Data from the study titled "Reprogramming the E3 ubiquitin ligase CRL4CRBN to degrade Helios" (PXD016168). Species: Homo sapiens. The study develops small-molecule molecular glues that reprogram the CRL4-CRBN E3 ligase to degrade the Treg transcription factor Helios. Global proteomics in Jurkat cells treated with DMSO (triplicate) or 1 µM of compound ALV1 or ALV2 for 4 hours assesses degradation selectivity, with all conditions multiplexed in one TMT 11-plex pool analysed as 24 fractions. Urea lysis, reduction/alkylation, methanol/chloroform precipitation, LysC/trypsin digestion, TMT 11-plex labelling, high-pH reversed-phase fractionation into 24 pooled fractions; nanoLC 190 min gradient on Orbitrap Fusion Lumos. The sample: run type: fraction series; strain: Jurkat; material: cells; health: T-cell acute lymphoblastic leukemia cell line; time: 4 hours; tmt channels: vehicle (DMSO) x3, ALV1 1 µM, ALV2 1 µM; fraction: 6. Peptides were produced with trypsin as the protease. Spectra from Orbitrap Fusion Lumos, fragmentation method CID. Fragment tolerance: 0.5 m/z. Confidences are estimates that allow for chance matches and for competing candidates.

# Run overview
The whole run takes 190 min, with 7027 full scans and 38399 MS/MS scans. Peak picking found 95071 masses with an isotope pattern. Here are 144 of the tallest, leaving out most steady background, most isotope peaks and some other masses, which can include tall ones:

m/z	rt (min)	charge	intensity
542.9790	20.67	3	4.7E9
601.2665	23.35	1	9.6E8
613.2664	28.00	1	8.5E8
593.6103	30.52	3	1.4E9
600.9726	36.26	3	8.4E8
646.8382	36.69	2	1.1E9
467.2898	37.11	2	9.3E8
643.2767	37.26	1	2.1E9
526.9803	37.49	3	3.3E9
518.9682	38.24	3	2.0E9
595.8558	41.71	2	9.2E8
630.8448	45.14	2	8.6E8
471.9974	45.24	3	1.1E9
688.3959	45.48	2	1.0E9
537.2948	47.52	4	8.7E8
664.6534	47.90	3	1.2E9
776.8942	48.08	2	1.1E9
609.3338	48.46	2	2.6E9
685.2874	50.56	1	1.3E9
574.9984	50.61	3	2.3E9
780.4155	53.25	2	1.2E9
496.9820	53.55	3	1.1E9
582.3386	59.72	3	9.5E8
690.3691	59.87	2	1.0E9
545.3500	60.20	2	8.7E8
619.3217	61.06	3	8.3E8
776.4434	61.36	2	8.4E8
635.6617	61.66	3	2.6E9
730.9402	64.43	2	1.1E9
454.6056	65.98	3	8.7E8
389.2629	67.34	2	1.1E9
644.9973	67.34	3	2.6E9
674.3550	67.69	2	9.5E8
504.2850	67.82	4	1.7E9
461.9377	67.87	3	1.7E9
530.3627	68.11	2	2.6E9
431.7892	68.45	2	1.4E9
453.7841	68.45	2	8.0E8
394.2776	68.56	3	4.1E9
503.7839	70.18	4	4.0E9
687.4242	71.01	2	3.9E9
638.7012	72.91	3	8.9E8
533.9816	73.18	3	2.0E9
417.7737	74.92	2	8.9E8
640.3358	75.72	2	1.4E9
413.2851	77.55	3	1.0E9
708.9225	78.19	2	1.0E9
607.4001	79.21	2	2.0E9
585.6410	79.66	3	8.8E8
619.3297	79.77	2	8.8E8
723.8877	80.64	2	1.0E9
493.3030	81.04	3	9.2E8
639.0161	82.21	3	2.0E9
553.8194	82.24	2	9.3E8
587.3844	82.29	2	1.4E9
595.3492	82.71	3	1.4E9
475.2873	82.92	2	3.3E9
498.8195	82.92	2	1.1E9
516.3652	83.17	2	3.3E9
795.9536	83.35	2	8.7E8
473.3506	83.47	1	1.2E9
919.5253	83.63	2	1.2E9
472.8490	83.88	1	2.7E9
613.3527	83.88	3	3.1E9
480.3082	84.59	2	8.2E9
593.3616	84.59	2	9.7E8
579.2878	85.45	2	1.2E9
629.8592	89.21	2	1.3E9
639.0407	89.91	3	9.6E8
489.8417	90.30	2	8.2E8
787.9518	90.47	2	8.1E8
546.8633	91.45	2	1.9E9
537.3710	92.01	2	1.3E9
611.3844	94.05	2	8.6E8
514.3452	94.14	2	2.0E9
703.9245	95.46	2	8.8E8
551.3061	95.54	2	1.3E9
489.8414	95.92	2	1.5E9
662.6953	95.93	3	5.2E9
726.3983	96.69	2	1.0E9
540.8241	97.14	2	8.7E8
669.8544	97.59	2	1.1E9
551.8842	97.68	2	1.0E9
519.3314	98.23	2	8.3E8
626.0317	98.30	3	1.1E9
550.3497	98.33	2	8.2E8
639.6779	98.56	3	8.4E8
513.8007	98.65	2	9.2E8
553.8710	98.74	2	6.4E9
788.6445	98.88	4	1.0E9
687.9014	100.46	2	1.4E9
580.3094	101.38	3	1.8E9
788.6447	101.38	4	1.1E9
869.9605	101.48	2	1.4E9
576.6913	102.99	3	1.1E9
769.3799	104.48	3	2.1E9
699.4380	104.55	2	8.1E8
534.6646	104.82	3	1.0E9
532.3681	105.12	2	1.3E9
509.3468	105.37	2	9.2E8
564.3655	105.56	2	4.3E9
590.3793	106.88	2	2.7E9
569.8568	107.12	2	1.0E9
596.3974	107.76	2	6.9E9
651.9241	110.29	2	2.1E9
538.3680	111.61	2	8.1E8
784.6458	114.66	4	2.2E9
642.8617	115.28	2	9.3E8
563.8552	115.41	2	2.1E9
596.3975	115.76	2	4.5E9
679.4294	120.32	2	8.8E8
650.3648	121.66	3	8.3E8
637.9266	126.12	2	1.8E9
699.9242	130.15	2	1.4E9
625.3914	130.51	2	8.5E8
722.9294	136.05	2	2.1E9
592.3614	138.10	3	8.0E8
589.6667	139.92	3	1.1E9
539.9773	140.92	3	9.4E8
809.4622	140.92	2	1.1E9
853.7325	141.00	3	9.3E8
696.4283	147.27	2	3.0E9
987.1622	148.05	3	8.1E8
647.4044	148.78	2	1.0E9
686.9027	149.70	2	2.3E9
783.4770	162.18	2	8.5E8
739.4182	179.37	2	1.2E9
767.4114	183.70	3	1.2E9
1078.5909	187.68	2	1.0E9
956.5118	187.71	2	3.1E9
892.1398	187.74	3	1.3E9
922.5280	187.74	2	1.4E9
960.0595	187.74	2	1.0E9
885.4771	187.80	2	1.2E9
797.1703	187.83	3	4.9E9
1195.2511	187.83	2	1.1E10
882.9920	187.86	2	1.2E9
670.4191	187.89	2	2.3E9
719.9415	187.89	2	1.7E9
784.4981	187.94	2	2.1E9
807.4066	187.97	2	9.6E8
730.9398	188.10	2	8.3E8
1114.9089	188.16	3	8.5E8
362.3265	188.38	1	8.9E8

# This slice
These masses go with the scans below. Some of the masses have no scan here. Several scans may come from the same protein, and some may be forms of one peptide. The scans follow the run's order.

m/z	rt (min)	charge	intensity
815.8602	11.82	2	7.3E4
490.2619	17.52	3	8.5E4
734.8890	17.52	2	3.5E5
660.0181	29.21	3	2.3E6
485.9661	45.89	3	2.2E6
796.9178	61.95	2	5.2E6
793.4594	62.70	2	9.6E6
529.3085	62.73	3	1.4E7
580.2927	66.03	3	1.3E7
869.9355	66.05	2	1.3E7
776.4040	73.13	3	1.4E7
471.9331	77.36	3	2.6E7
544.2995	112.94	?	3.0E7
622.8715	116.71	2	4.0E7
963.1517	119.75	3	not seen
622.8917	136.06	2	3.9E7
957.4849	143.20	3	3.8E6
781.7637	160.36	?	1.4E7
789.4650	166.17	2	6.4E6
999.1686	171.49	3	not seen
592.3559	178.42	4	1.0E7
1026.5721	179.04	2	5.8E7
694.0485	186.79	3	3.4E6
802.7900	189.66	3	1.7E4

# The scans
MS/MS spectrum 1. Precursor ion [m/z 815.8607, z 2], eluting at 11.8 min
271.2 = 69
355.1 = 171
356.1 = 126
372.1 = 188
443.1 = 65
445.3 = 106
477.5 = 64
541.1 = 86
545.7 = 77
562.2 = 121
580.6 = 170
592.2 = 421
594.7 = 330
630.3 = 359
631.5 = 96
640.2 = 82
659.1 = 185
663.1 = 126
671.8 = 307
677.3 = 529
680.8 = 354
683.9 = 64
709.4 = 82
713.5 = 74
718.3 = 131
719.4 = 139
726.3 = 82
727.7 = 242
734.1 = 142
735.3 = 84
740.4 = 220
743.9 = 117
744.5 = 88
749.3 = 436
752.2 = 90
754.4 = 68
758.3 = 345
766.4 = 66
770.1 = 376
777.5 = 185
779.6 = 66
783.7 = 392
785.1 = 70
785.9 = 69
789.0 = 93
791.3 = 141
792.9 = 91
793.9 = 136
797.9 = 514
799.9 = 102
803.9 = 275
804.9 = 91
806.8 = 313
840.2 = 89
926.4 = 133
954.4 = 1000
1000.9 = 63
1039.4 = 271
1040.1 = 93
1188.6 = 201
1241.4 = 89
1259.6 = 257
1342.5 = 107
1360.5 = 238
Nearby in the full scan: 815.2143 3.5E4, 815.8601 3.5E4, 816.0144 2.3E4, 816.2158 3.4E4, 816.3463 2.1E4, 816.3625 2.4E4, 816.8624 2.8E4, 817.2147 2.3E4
Peaks accounted for: 271.2 [y2+], 372.1 [y3+], 443.1 [y4+], 677.3 [y6+], 840.2 [y7+], 1039.4 [y10+], 1241.4 [y12+], 592.2 [b3+], 663.1 [b4+], 791.3 [b6+], 954.4 [b7+], 1188.6 [b9+], 594.7 [b9++], 1259.6 [b10+], 630.3 [b10++], 1360.5 [b11+], 680.8 [b11++], 749.3 [b12++], 355.1 [y3-NH3+], 562.2 [y5-H2O+], 1342.5 [b11-H2O+], 926.4 [a7+], 806.8 [p-H2O++]
Leading candidate: (+229.16)-C(+57.02)SDAAGYPHATHD, 0.99

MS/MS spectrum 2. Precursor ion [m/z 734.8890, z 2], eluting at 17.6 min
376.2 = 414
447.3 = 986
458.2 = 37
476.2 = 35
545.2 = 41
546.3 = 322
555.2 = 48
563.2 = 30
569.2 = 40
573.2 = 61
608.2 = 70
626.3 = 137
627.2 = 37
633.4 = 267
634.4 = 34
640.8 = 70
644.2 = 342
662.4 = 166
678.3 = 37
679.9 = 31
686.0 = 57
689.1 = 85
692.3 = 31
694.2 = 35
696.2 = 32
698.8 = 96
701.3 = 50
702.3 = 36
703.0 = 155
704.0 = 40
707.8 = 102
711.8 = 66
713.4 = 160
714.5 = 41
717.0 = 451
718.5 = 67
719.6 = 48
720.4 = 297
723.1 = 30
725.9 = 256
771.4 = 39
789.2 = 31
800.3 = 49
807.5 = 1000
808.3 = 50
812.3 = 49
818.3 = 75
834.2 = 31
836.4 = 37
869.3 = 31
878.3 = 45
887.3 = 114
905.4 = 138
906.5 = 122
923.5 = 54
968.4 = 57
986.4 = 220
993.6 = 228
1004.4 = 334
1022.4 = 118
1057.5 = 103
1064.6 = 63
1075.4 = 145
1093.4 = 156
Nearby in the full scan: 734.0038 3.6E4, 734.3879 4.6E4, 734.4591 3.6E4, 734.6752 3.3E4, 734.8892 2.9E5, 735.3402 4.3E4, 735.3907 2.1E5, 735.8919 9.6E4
Peaks accounted for: 376.2 [y1+], 447.3 [y2+], 546.3 [y3+], 633.4 [y4+], 720.4 [y5+], 807.5 [y6+], 906.5 [y7+], 993.6 [y8+], 1064.6 [y9+], 640.8 [y11++], 476.2 [b5+], 563.2 [b6+], 662.4 [b7+], 836.4 [b9+], 923.5 [b10+], 1022.4 [b11+], 1093.4 [b12+], 458.2 [b5-H2O+], 545.2 [b6-H2O+], 644.2 [b7-H2O+], 818.3 [b9-H2O+], 905.4 [b10-H2O+], 1004.4 [b11-H2O+], 1075.4 [b12-H2O+], 725.9 [p-H2O++], 634.4 [y4+ iso1]
Leading candidate: TSSEASVSSSVAK(+229.16), 0.99

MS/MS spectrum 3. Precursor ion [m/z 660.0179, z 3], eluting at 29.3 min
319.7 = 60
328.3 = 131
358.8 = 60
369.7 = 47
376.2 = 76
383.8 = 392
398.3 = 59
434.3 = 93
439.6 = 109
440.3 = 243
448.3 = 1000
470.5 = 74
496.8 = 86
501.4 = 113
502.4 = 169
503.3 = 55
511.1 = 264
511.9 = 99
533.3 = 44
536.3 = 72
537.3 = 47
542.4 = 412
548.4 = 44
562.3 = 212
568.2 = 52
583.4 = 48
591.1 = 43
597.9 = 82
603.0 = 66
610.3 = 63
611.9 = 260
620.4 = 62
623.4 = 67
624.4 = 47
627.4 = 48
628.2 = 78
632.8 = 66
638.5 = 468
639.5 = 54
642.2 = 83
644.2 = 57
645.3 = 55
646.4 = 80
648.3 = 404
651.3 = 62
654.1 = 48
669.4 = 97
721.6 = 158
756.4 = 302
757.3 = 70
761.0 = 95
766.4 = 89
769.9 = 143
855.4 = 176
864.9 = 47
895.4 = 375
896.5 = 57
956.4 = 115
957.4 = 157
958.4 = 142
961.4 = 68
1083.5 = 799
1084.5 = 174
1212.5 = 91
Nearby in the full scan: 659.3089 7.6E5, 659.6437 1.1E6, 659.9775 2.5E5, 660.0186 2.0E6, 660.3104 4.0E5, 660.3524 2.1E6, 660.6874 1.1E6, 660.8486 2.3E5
Peaks accounted for: 440.3 [y4+], 568.2 [y5+], 669.4 [y6+], 756.4 [y7+], 855.4 [y8+], 1083.5 [y10+], 542.4 [y10++], 1212.5 [y11+], 501.4 [b3+], 638.5 [b4+], 319.7 [b4++], 766.4 [b5+], 383.8 [b5++], 895.4 [b6+], 448.3 [b6++], 496.8 [b7++], 562.3 [b8++], 611.9 [b9++], 769.9 [b12++], 651.3 [y6-H2O+], 533.3 [y10-H2O++], 597.9 [y11-H2O++], 620.4 [b4-H2O+], 646.4 [b10-H2O++], 761.0 [b12-H2O++], 610.3 [a4+], 639.5 [b4+ iso1], 757.3 [y7+ iso1], 896.5 [b6+ iso1], 1084.5 [y10+ iso1]
Leading candidate: (+229.16)-ALSHQEPMVSTQPAPR, 0.99

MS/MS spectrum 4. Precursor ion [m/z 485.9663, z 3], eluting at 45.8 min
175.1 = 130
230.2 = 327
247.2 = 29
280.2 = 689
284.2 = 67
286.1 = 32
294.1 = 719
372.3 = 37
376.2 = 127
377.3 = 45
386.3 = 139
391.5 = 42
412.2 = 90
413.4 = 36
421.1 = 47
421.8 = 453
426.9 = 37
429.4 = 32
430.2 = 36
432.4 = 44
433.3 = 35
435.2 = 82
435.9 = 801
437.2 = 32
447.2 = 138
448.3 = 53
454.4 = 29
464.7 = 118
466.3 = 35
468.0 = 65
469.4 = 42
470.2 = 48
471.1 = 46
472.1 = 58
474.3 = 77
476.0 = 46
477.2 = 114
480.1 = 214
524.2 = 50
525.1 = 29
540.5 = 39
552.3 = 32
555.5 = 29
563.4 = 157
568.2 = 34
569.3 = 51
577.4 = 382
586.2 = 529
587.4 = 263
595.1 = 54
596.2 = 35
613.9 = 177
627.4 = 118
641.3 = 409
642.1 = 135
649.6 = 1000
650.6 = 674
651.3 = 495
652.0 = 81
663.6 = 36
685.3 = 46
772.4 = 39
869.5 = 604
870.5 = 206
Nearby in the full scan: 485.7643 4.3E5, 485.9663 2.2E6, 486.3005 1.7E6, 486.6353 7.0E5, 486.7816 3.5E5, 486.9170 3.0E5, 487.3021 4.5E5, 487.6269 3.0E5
Peaks accounted for: 175.1 [y1+], 586.2 [y4+], 685.3 [y5+], 772.4 [y6+], 869.5 [y7+], 435.2 [y7++], 386.3 [b3++], 435.9 [b4++], 577.4 [b6++], 641.3 [b7++], 286.1 [y2-NH3+], 294.1 [y4++ or b1++], 480.1 [p-H2O+++]
Leading candidate: (+229.16)-K(+229.16)PSVPWQR, 0.99

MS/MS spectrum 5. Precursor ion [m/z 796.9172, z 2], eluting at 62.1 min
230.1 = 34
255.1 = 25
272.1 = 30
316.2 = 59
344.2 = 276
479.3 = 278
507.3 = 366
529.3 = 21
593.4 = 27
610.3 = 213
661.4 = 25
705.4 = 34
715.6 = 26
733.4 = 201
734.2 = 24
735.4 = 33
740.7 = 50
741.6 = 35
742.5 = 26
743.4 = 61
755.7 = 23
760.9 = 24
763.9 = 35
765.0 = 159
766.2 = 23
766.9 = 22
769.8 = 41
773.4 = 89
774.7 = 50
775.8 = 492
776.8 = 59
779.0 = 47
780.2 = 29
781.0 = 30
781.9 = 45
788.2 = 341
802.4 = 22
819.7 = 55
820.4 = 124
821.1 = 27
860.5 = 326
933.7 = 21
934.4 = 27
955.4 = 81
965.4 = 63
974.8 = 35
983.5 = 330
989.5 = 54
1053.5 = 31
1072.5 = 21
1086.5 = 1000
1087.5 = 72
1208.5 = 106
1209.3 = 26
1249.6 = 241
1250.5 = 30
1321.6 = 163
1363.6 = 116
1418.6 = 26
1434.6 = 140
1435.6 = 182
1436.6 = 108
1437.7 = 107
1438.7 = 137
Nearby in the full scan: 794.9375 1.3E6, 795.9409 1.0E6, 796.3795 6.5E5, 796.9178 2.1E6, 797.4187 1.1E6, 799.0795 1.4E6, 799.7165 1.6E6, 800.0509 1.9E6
Peaks accounted for: 272.1 [y2+], 610.3 [y5+], 773.4 [y6+], 860.5 [y7+], 989.5 [y8+], 1086.5 [y9+], 1249.6 [y10+], 344.2 [b1+], 507.3 [b2+], 733.4 [b4+], 820.4 [b5+], 983.5 [b6+], 1208.5 [b8+], 1321.6 [b9+], 1418.6 [b10+], 255.1 [y2-NH3+], 593.4 [y5-NH3+], 802.4 [b5-H2O+], 965.4 [b6-H2O+], 316.2 [a1+], 479.3 [a2+], 705.4 [a4+], 955.4 [a6+], 788.2 [p-H2O++], 734.2 [b4+ iso1], 1087.5 [y9+ iso1], 1209.3 [b8+ iso1], 1250.5 [y10+ iso1]
Leading candidate: (+229.16)-NYPESYPQLPR, 0.99

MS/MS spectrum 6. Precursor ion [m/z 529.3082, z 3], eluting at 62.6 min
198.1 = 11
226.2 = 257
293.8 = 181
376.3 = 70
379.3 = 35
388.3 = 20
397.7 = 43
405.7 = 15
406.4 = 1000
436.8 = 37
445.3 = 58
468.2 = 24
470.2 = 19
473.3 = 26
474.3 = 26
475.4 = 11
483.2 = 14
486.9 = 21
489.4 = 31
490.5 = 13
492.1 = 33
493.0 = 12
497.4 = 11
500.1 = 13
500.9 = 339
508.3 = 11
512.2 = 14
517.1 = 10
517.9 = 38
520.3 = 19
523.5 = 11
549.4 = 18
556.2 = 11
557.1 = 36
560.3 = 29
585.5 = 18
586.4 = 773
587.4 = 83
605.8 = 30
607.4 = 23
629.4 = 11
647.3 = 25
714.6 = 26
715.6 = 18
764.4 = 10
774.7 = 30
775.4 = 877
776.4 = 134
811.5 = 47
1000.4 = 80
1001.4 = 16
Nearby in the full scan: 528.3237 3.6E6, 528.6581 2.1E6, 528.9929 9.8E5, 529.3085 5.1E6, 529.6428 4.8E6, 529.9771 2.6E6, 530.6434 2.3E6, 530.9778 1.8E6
Peaks accounted for: 376.3 [y1+], 489.4 [y2+], 586.4 [y3+], 293.8 [y3++], 714.6 [y4+], 811.5 [y5+], 406.4 [y5++], 560.3 [b3+], 647.3 [b4+], 775.4 [b5+], 388.3 [b5++], 436.8 [b6++], 1000.4 [b7+], 500.9 [b7++], 605.8 [b9++], 379.3 [b5-H2O++], 490.5 [y2+ iso1], 587.4 [y3+ iso1], 776.4 [b5+ iso1], 1001.4 [b7+ iso1]
Leading candidate: (+229.16)-GSWSQPQPLK(+229.16), 0.99

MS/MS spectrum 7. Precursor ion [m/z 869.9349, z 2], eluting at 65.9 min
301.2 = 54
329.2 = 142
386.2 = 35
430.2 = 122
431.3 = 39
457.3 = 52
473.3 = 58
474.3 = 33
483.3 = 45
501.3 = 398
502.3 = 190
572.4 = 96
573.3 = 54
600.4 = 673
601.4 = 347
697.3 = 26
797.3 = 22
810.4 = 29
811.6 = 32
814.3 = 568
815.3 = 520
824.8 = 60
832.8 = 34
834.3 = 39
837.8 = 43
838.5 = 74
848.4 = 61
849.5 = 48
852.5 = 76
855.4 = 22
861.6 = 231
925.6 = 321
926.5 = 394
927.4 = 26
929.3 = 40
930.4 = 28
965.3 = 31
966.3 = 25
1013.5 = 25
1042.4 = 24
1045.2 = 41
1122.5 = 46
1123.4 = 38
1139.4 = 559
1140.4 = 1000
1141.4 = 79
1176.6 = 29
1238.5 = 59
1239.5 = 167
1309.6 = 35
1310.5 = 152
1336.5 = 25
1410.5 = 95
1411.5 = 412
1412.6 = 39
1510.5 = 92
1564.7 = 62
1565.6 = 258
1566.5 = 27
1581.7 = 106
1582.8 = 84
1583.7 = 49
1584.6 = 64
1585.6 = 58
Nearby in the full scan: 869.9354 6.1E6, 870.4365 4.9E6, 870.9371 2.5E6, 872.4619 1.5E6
Peaks accounted for: 814.3 [y6+], 929.3 [y7+], 1042.4 [y8+], 1139.4 [y9+], 1238.5 [y10+], 1309.6 [y11+], 1410.5 [y12+], 329.2 [b1+], 430.2 [b2+], 501.3 [b3+], 600.4 [b4+], 810.4 [b6+], 925.6 [b7+], 1564.7 [b12+], 386.2 [y3-H2O+], 797.3 [y6-NH3+], 1122.5 [y9-NH3+], 483.3 [b3-H2O+], 301.2 [a1+], 473.3 [a3+], 572.4 [a4+], 861.6 [p-NH3++], 431.3 [b2+ iso1], 601.4 [b4+ iso1], 930.4 [y7+ iso1], 1123.4 [y9-NH3+ iso1]
Leading candidate: (+229.16)-VTAVPLDSYC(+57.02)NDR, 0.99

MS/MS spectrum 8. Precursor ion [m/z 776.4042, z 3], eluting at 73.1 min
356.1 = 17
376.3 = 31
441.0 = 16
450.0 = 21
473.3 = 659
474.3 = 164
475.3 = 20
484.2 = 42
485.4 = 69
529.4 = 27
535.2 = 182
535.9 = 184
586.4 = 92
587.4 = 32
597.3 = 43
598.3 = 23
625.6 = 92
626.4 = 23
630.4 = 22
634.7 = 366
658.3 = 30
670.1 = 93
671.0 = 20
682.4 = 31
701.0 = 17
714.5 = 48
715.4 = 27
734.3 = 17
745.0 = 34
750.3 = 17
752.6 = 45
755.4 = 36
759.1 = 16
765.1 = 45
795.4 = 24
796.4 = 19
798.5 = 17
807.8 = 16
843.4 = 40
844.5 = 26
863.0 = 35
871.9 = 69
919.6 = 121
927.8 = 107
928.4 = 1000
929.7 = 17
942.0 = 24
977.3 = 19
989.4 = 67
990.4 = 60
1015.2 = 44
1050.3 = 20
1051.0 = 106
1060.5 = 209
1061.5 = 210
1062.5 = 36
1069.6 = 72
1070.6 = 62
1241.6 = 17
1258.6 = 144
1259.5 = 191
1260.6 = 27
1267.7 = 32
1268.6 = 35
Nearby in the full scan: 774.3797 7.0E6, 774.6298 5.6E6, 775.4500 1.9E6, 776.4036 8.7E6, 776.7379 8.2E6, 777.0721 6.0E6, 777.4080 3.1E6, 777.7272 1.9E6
Peaks accounted for: 376.3 [y1+], 473.3 [y2+], 586.4 [y3+], 714.5 [y4+], 843.4 [y5+], 1069.6 [y7+], 535.2 [y7++], 1267.7 [y9+], 634.7 [y9++], 670.1 [y10++], 529.4 [b3+], 658.3 [b4+], 989.4 [b7+], 1060.5 [b8+], 1258.6 [b10+], 927.8 [b15++], 625.6 [y9-H2O++], 755.4 [b5-NH3+], 474.3 [y2+ iso1], 587.4 [y3+ iso1], 715.4 [y4+ iso1], 844.5 [y5+ iso1], 1070.6 [y7+ iso1]
Leading candidate: (+229.16)-DIAENGC(+57.02)APTPEEQLPK(+229.16), 0.99

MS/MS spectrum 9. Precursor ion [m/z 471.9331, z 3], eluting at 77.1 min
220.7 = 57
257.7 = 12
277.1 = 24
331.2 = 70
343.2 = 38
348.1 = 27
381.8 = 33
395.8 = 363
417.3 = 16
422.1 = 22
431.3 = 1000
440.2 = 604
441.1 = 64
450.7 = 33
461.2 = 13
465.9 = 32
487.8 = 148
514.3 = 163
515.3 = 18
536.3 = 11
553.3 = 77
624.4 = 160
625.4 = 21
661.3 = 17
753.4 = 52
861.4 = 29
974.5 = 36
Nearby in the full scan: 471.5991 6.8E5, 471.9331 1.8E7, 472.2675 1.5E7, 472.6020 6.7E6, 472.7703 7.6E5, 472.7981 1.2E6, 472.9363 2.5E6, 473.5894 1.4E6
Peaks accounted for: 343.2 [y3+], 440.2 [y4+], 220.7 [y4++], 553.3 [y5+], 277.1 [y5++], 624.4 [y6+], 753.4 [y7+], 450.7 [y8++], 514.3 [b2+], 661.3 [b3+], 331.2 [b3++], 395.8 [b4++], 861.4 [b5+], 431.3 [b5++], 974.5 [b6+], 487.8 [b6++], 465.9 [p-H2O+++], 441.1 [y4+ iso1], 515.3 [b2+ iso1], 625.4 [y6+ iso1]
Leading candidate: (+229.16)-FHFEALPPAR, 0.99

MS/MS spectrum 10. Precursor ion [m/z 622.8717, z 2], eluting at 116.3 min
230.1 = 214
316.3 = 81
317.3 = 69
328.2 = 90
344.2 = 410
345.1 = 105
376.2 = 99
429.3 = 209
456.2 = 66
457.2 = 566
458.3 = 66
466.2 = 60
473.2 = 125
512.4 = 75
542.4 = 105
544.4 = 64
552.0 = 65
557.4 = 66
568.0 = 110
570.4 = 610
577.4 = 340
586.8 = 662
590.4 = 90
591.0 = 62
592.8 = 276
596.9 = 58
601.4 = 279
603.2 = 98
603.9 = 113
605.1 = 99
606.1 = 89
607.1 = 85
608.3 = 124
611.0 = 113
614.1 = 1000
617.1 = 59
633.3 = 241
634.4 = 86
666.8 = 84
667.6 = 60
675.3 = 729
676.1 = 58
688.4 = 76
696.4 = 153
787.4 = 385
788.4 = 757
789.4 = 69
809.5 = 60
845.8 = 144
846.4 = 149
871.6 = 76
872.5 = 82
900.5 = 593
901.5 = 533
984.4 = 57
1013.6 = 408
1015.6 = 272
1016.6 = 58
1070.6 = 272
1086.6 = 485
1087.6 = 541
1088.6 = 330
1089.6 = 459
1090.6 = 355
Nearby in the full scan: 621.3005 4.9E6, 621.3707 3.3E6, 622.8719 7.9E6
Peaks accounted for: 230.1 [y4++], 675.3 [y6+], 788.4 [y7+], 901.5 [y8+], 344.2 [b1+], 457.2 [b2+], 570.4 [b3+], 787.4 [b5+], 900.5 [b6+], 1013.6 [b7+], 1070.6 [b8+], 328.2 [y3-NH3+], 601.4 [y5-NH3+], 316.3 [a1+], 429.3 [a2+], 542.4 [a3+], 872.5 [a6+], 614.1 [p-H2O++], 676.1 [y6+ iso1], 789.4 [y7+ iso1]
Leading candidate: (+229.16)-NLIGC(+57.02)IIGR, 0.99

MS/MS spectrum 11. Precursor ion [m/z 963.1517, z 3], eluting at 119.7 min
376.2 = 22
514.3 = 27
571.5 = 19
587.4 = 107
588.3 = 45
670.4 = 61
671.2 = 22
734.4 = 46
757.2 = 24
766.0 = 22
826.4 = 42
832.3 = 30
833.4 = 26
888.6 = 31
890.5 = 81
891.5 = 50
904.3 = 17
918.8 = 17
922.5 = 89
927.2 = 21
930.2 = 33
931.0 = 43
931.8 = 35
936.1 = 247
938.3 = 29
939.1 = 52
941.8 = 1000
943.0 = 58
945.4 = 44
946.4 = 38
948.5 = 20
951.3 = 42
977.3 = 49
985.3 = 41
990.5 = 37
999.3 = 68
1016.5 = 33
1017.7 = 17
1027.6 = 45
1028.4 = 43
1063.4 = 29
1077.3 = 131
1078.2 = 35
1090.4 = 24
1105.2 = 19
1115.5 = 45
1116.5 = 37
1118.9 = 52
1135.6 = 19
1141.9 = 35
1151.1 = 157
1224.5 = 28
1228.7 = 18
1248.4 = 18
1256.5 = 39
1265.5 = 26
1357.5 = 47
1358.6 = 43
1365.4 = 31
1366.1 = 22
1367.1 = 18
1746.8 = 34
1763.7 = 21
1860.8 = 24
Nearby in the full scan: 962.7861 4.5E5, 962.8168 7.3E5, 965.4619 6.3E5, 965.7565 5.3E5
Peaks accounted for: 376.2 [y1+], 587.4 [y3+], 734.4 [y4+], 890.5 [y6+], 1027.6 [y7+], 514.3 [y7++], 766.0 [y11++], 936.1 [y14++], 1265.5 [y20++], 832.3 [b5+], 945.4 [b6+], 1016.5 [b7+], 1115.5 [b8+], 1228.7 [b9+], 1746.8 [b13+], 1860.8 [b14+], 931.0 [b14++], 1077.3 [b17++], 1151.1 [b18++], 670.4 [b10-H2O++], 990.5 [b15-H2O++], 588.3 [y3+ iso1], 891.5 [y6+ iso1], 1017.7 [b7+ iso1], 1116.5 [b8+ iso1]
Leading candidate: (+229.16)-QQEC(+57.02)GIAVLEQ(+0.98)MENHGVM(+15.99)PNK(+229.16), 0.45; alternatively (+229.16)-QQEC(+57.02)GIAVLEQMEN(+0.98)HGVM(+15.99)PNK(+229.16), 0.20; alternatively (+229.16)-QQEC(+57.02)GIAVLEQMENHGVM(+15.99)PNK(+229.16) selected as M+1, 0.20

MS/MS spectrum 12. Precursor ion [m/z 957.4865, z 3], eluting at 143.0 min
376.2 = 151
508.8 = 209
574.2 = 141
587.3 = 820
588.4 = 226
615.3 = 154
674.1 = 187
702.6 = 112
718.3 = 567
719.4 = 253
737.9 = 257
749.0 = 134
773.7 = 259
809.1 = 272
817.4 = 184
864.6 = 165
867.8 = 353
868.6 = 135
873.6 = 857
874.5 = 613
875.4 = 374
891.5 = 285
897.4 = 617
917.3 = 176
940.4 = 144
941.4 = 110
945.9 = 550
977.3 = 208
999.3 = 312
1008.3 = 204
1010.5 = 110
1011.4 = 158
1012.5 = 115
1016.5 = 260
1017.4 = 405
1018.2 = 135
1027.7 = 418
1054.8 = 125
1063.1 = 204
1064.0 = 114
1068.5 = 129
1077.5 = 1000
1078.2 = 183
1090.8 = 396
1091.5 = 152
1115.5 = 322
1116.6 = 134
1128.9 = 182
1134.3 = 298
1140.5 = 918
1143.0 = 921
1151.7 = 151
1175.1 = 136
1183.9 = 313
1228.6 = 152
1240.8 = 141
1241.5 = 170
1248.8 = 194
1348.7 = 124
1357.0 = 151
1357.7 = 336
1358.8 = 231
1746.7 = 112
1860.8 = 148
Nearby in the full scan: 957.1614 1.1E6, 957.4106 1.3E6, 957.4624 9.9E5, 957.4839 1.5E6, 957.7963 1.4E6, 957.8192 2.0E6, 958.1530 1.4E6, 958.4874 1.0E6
Peaks accounted for: 376.2 [y1+], 587.3 [y3+], 718.3 [y4+], 817.4 [y5+], 874.5 [y6+], 1128.9 [y18++], 615.3 [b3+], 1016.5 [b7+], 508.8 [b7++], 1115.5 [b8+], 1228.6 [b9+], 1357.7 [b10+], 809.1 [b12++], 873.6 [b13++], 999.3 [b15++], 1027.7 [b16++], 1077.5 [b17++], 1143.0 [b18++], 864.6 [b13-H2O++], 588.4 [y3+ iso1], 719.4 [y4+ iso1], 875.4 [y6+ iso1], 1116.6 [b8+ iso1], 1358.8 [b10+ iso1]
Leading candidate: (+229.16)-QQEC(+57.02)GIAVLEQMENHGVMPNK(+229.16), 0.99

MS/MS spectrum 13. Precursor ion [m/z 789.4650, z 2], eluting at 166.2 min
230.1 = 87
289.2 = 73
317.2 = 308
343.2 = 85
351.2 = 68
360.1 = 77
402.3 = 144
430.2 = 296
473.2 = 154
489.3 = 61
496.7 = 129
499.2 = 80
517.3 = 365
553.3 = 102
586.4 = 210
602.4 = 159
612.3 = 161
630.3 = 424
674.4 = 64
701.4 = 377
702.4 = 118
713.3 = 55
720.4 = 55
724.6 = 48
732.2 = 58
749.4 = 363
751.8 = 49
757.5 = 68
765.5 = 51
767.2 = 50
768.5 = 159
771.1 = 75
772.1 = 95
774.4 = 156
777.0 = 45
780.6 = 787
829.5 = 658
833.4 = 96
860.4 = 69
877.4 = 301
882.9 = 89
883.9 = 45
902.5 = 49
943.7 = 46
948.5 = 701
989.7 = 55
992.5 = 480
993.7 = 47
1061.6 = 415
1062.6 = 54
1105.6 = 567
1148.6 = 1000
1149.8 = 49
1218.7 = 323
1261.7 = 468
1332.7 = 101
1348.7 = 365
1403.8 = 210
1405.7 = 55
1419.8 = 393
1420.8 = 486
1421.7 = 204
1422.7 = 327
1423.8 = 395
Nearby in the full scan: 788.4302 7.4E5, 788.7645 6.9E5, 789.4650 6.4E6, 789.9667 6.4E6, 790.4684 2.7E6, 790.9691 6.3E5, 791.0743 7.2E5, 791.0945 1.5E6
Peaks accounted for: 360.1 [y3+], 473.2 [y4+], 586.4 [y5+], 749.4 [y6+], 877.4 [y7+], 948.5 [y8+], 1061.6 [y9+], 1148.6 [y10+], 1261.7 [y11+], 317.2 [b1+], 430.2 [b2+], 517.3 [b3+], 630.3 [b4+], 701.4 [b5+], 829.5 [b6+], 992.5 [b7+], 1105.6 [b8+], 1218.7 [b9+], 1332.7 [b10+], 1403.8 [b11+], 343.2 [y3-NH3+], 860.4 [y7-NH3+], 499.2 [b3-H2O+], 612.3 [b4-H2O+], 289.2 [a1+], 402.3 [a2+], 489.3 [a3+], 602.4 [a4+], 780.6 [p-H2O++], 702.4 [b5+ iso1], 993.7 [b7+ iso1], 1062.6 [y9+ iso1], 1149.8 [y10+ iso1]
Leading candidate: (+229.16)-SISLAQYLINAR, 0.99

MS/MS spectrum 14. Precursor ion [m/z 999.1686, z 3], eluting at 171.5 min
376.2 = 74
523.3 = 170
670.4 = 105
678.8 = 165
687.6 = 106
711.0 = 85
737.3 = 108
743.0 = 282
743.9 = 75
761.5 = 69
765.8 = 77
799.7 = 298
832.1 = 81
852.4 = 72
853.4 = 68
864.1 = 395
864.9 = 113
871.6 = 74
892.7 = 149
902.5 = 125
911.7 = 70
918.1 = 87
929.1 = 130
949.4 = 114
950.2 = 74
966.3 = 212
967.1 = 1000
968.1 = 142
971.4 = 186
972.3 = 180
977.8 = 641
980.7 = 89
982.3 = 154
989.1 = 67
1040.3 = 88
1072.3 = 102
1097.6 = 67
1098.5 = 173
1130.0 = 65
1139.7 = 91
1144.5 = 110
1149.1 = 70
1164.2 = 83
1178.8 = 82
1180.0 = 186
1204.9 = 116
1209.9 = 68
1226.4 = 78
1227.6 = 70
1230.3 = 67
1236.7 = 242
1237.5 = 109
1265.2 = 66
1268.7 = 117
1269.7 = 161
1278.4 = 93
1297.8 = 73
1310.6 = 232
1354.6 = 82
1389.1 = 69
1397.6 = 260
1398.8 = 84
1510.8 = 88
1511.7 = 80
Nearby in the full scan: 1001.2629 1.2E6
Peaks accounted for: 376.2 [y1+], 523.3 [y2+], 737.3 [y4+], 852.4 [y5+], 1098.5 [y7+], 1397.6 [y10+], 1510.8 [y11+], 929.1 [y14++], 1226.4 [y20++], 678.8 [b11++], 743.0 [b12++], 799.7 [b13++], 864.1 [b14++], 892.7 [b15++], 1072.3 [b18++], 1130.0 [b19++], 1236.7 [b21++], 949.4 [y6-H2O+ or b16++], 1511.7 [y11+ iso1]
Leading candidate: (+229.16)-TVLSANADHM(+15.99)AQIEGLMDDVDFK(+229.16) selected as M+1, 0.65; alternatively (+229.16)-TVLSAN(+0.98)ADHM(+15.99)AQIEGLMDDVDFK(+229.16), 0.20; alternatively none of these, 0.15

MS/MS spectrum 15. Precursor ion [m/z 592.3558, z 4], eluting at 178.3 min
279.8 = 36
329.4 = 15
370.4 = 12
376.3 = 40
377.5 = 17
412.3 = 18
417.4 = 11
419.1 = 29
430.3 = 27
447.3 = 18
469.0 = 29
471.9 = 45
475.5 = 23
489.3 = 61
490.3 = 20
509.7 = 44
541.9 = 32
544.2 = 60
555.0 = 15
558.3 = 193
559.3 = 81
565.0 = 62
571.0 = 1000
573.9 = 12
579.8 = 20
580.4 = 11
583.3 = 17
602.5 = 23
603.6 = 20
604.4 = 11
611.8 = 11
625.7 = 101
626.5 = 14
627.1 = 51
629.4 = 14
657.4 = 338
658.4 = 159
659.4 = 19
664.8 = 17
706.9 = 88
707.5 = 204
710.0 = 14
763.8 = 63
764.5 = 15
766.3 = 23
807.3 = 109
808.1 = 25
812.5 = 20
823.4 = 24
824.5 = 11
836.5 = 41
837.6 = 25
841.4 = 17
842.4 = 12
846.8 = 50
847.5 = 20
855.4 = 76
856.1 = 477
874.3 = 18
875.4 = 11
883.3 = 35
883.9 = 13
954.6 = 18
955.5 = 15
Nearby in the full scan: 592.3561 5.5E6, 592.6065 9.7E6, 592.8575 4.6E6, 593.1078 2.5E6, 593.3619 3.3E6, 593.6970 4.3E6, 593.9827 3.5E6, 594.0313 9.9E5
Peaks accounted for: 376.3 [y1+], 489.3 [y2+], 602.5 [y3+], 836.5 [y5+], 475.5 [y6++], 625.7 [y8++], 706.9 [y9++], 807.3 [y11++], 571.0 [y12+++], 430.3 [b2+], 558.3 [b3+], 657.4 [b4+], 823.4 [b6-H2O+], 490.3 [y2+ iso1], 658.4 [b4+ iso1], 824.5 [b6-H2O+ iso1], 837.6 [y5+ iso1]
Leading candidate: (+229.16)-SLQVPSIYYHLPHLLK(+229.16), 0.99

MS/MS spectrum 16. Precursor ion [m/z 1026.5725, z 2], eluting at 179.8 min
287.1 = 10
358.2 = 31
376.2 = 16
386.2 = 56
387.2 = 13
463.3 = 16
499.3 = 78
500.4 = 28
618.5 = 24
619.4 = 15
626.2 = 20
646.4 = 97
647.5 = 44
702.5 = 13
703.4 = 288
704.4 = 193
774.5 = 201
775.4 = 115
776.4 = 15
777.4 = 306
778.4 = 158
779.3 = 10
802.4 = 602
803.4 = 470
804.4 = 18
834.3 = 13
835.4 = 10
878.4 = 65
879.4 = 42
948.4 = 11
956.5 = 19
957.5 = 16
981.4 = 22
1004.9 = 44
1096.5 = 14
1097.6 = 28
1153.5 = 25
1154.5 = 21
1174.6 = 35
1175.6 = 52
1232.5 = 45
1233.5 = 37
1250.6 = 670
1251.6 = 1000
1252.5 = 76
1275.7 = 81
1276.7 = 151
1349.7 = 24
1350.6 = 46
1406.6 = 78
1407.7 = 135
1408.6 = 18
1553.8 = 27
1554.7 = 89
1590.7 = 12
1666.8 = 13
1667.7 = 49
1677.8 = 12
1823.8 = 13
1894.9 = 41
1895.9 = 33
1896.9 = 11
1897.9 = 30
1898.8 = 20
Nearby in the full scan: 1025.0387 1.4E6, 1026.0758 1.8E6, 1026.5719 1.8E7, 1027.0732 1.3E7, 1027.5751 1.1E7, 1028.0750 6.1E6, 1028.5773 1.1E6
Peaks accounted for: 376.2 [y1+], 463.3 [y2+], 777.4 [y5+], 878.4 [y6+], 1153.5 [y9+], 1250.6 [y10+], 1349.7 [y11+], 1406.6 [y12+], 1553.8 [y13+], 287.1 [b1+], 386.2 [b2+], 499.3 [b3+], 646.4 [b4+], 703.4 [b5+], 802.4 [b6+], 1174.6 [b10+], 1275.7 [b11+], 1232.5 [y10-H2O+], 618.5 [a4+], 774.5 [a6+], 387.2 [b2+ iso1], 500.4 [b3+ iso1], 647.5 [b4+ iso1], 778.4 [y5+ iso1], 879.4 [y6+ iso1], 1154.5 [y9+ iso1]
Leading candidate: (+229.16)-GVLFGVPGAFTPGC(+57.02)SK(+229.16), 0.99

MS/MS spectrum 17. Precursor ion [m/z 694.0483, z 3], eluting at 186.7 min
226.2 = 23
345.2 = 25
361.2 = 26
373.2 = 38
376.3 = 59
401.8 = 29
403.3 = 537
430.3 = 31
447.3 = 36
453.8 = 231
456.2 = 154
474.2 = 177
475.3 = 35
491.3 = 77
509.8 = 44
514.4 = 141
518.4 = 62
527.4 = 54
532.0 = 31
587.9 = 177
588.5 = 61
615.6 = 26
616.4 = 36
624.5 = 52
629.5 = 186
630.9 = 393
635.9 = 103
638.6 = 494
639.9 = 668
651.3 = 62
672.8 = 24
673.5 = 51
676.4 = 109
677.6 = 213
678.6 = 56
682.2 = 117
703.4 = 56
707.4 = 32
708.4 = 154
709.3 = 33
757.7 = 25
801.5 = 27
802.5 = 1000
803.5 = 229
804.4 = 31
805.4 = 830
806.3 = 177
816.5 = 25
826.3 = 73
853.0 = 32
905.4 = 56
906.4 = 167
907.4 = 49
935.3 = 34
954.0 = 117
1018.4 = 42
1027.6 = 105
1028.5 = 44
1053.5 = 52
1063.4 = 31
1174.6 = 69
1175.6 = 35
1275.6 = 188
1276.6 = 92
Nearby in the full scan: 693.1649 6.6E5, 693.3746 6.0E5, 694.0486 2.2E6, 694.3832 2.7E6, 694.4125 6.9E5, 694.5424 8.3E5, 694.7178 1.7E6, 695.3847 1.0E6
Relative to scan 16, this peptide measures about 27.99 Da heavier. Recurring here: that scan's b5+, b6+, b10+, b11+ and y1+. Shifted by that mass: scan 16's y2+ to 491.3, y5+ to 805.4, y6+ to 906.4.
Peaks accounted for: 376.3 [y1+], 491.3 [y2+], 651.3 [y3+], 708.4 [y4+], 805.4 [y5+], 403.3 [y5++], 906.4 [y6+], 453.8 [y6++], 1053.5 [y7+], 527.4 [y7++], 639.9 [y10++], 703.4 [b5+], 802.5 [b6+], 1027.6 [b9+], 514.4 [b9++], 1174.6 [b10+], 587.9 [b10++], 1275.6 [b11+], 638.6 [b11++], 853.0 [b15++], 474.2 [y2-NH3+], 630.9 [y10-H2O++], 629.5 [b11-H2O++], 475.3 [y2-NH3+ iso1], 709.3 [y4+ iso1], 803.5 [b6+ iso1], 806.3 [y5+ iso1], 907.4 [y6+ iso1], 1028.5 [b9+ iso1], 1175.6 [b10+ iso1], 1276.6 [b11+ iso1]
Leading candidate: (+229.16)-GVLFGVPGAFTPGC(+57.02)S(+27.99)K(+229.16), 0.90

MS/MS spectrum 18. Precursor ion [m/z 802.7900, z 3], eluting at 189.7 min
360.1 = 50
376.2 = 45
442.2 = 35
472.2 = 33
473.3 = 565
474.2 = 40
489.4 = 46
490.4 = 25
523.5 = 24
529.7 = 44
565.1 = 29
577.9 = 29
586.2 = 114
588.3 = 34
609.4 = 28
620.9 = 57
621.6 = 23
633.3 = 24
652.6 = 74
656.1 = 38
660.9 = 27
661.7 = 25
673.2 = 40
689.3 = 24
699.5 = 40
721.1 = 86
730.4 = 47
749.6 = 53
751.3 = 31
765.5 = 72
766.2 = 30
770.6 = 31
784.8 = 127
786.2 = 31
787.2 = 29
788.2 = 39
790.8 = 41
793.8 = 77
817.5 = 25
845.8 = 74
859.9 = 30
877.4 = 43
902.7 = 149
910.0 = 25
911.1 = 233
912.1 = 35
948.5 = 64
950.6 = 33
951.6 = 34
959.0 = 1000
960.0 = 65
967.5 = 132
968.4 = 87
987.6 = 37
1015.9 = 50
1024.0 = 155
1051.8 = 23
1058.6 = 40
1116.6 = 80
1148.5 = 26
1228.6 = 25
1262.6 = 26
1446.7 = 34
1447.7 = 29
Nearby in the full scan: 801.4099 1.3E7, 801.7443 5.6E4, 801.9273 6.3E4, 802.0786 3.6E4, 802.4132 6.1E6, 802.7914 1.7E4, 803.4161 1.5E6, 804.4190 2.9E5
Against scan 13, the neutral mass is about 828.43 Da heavier. Shared peaks include that scan's y3+, y4+, y5+, y6+, y7+, y8+ and y10+.
Peaks accounted for: 360.1 [y3+], 473.3 [y4+], 586.2 [y5+], 749.6 [y6+], 877.4 [y7+], 948.5 [y8+], 1148.5 [y10+], 987.6 [b8+], 1058.6 [b9+], 765.5 [b14++], 911.1 [b16++], 967.5 [b17++], 1024.0 [b18++], 1116.6 [b20++], 721.1 [b13-H2O++], 474.2 [y4+ iso1]
Leading candidate: (+229.16)-QVTITGSAASISLAQYLINAR, 0.99

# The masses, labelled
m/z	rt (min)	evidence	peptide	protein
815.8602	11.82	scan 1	(+229.16)-C(+57.02)SDAAGYPHATHD	PCBP1
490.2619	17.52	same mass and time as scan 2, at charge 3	TSSEASVSSSVAK(+229.16)	CDKN2AIP
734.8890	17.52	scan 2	TSSEASVSSSVAK(+229.16)	CDKN2AIP
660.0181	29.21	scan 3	(+229.16)-ALSHQEPMVSTQPAPR	RASAL3
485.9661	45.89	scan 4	(+229.16)-K(+229.16)PSVPWQR	RASAL3
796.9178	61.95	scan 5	(+229.16)-NYPESYPQLPR	SCAI
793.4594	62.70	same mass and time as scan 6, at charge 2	(+229.16)-GSWSQPQPLK(+229.16)	RASAL3
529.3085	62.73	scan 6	(+229.16)-GSWSQPQPLK(+229.16)	RASAL3
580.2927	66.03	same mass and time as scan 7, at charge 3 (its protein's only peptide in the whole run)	(+229.16)-VTAVPLDSYC(+57.02)NDR	INO80 (rests on one peptide)
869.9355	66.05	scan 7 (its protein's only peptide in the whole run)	(+229.16)-VTAVPLDSYC(+57.02)NDR	INO80 (rests on one peptide)
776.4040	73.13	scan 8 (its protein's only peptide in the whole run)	(+229.16)-DIAENGC(+57.02)APTPEEQLPK(+229.16)	DENND1A (rests on one peptide)
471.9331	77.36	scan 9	(+229.16)-FHFEALPPAR	RASAL3
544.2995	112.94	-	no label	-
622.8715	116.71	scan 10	(+229.16)-NLIGC(+57.02)IIGR	PCBP1
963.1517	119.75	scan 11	(+229.16)-QQEC(+57.02)GIAVLEQ(+0.98)MENHGVM(+15.99)PNK(+229.16) (uncertain)	ECSIT
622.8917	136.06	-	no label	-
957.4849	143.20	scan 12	(+229.16)-QQEC(+57.02)GIAVLEQMENHGVMPNK(+229.16)	ECSIT
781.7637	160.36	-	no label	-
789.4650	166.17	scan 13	(+229.16)-SISLAQYLINAR	PCBP1
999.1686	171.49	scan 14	(+229.16)-TVLSANADHM(+15.99)AQIEGLMDDVDFK(+229.16) selected as M+1 (modification uncertain)	HYOU1
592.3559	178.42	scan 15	(+229.16)-SLQVPSIYYHLPHLLK(+229.16)	MGAT4A
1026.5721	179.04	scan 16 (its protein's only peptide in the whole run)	(+229.16)-GVLFGVPGAFTPGC(+57.02)SK(+229.16)	PRDX5 (rests on one peptide)
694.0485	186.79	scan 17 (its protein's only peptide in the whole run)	(+229.16)-GVLFGVPGAFTPGC(+57.02)S(+27.99)K(+229.16)	PRDX5 (rests on one peptide)
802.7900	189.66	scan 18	(+229.16)-QVTITGSAASISLAQYLINAR	PCBP1

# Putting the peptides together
- Scans 1, 10, 13 and 18: 4 peptides of Poly(rC)-binding protein 1 (PCBP1, Q15365). These scans cover residues 201-213, 289-297 and 326-346 of its 356 residues.
- Scans 3, 4, 6 and 9: 4 peptides of RAS protein activator like-3 (RASAL3, Q86YV0). These scans cover residues 49-64, 355-364, 863-870 and 993-1002 of its 1011 residues.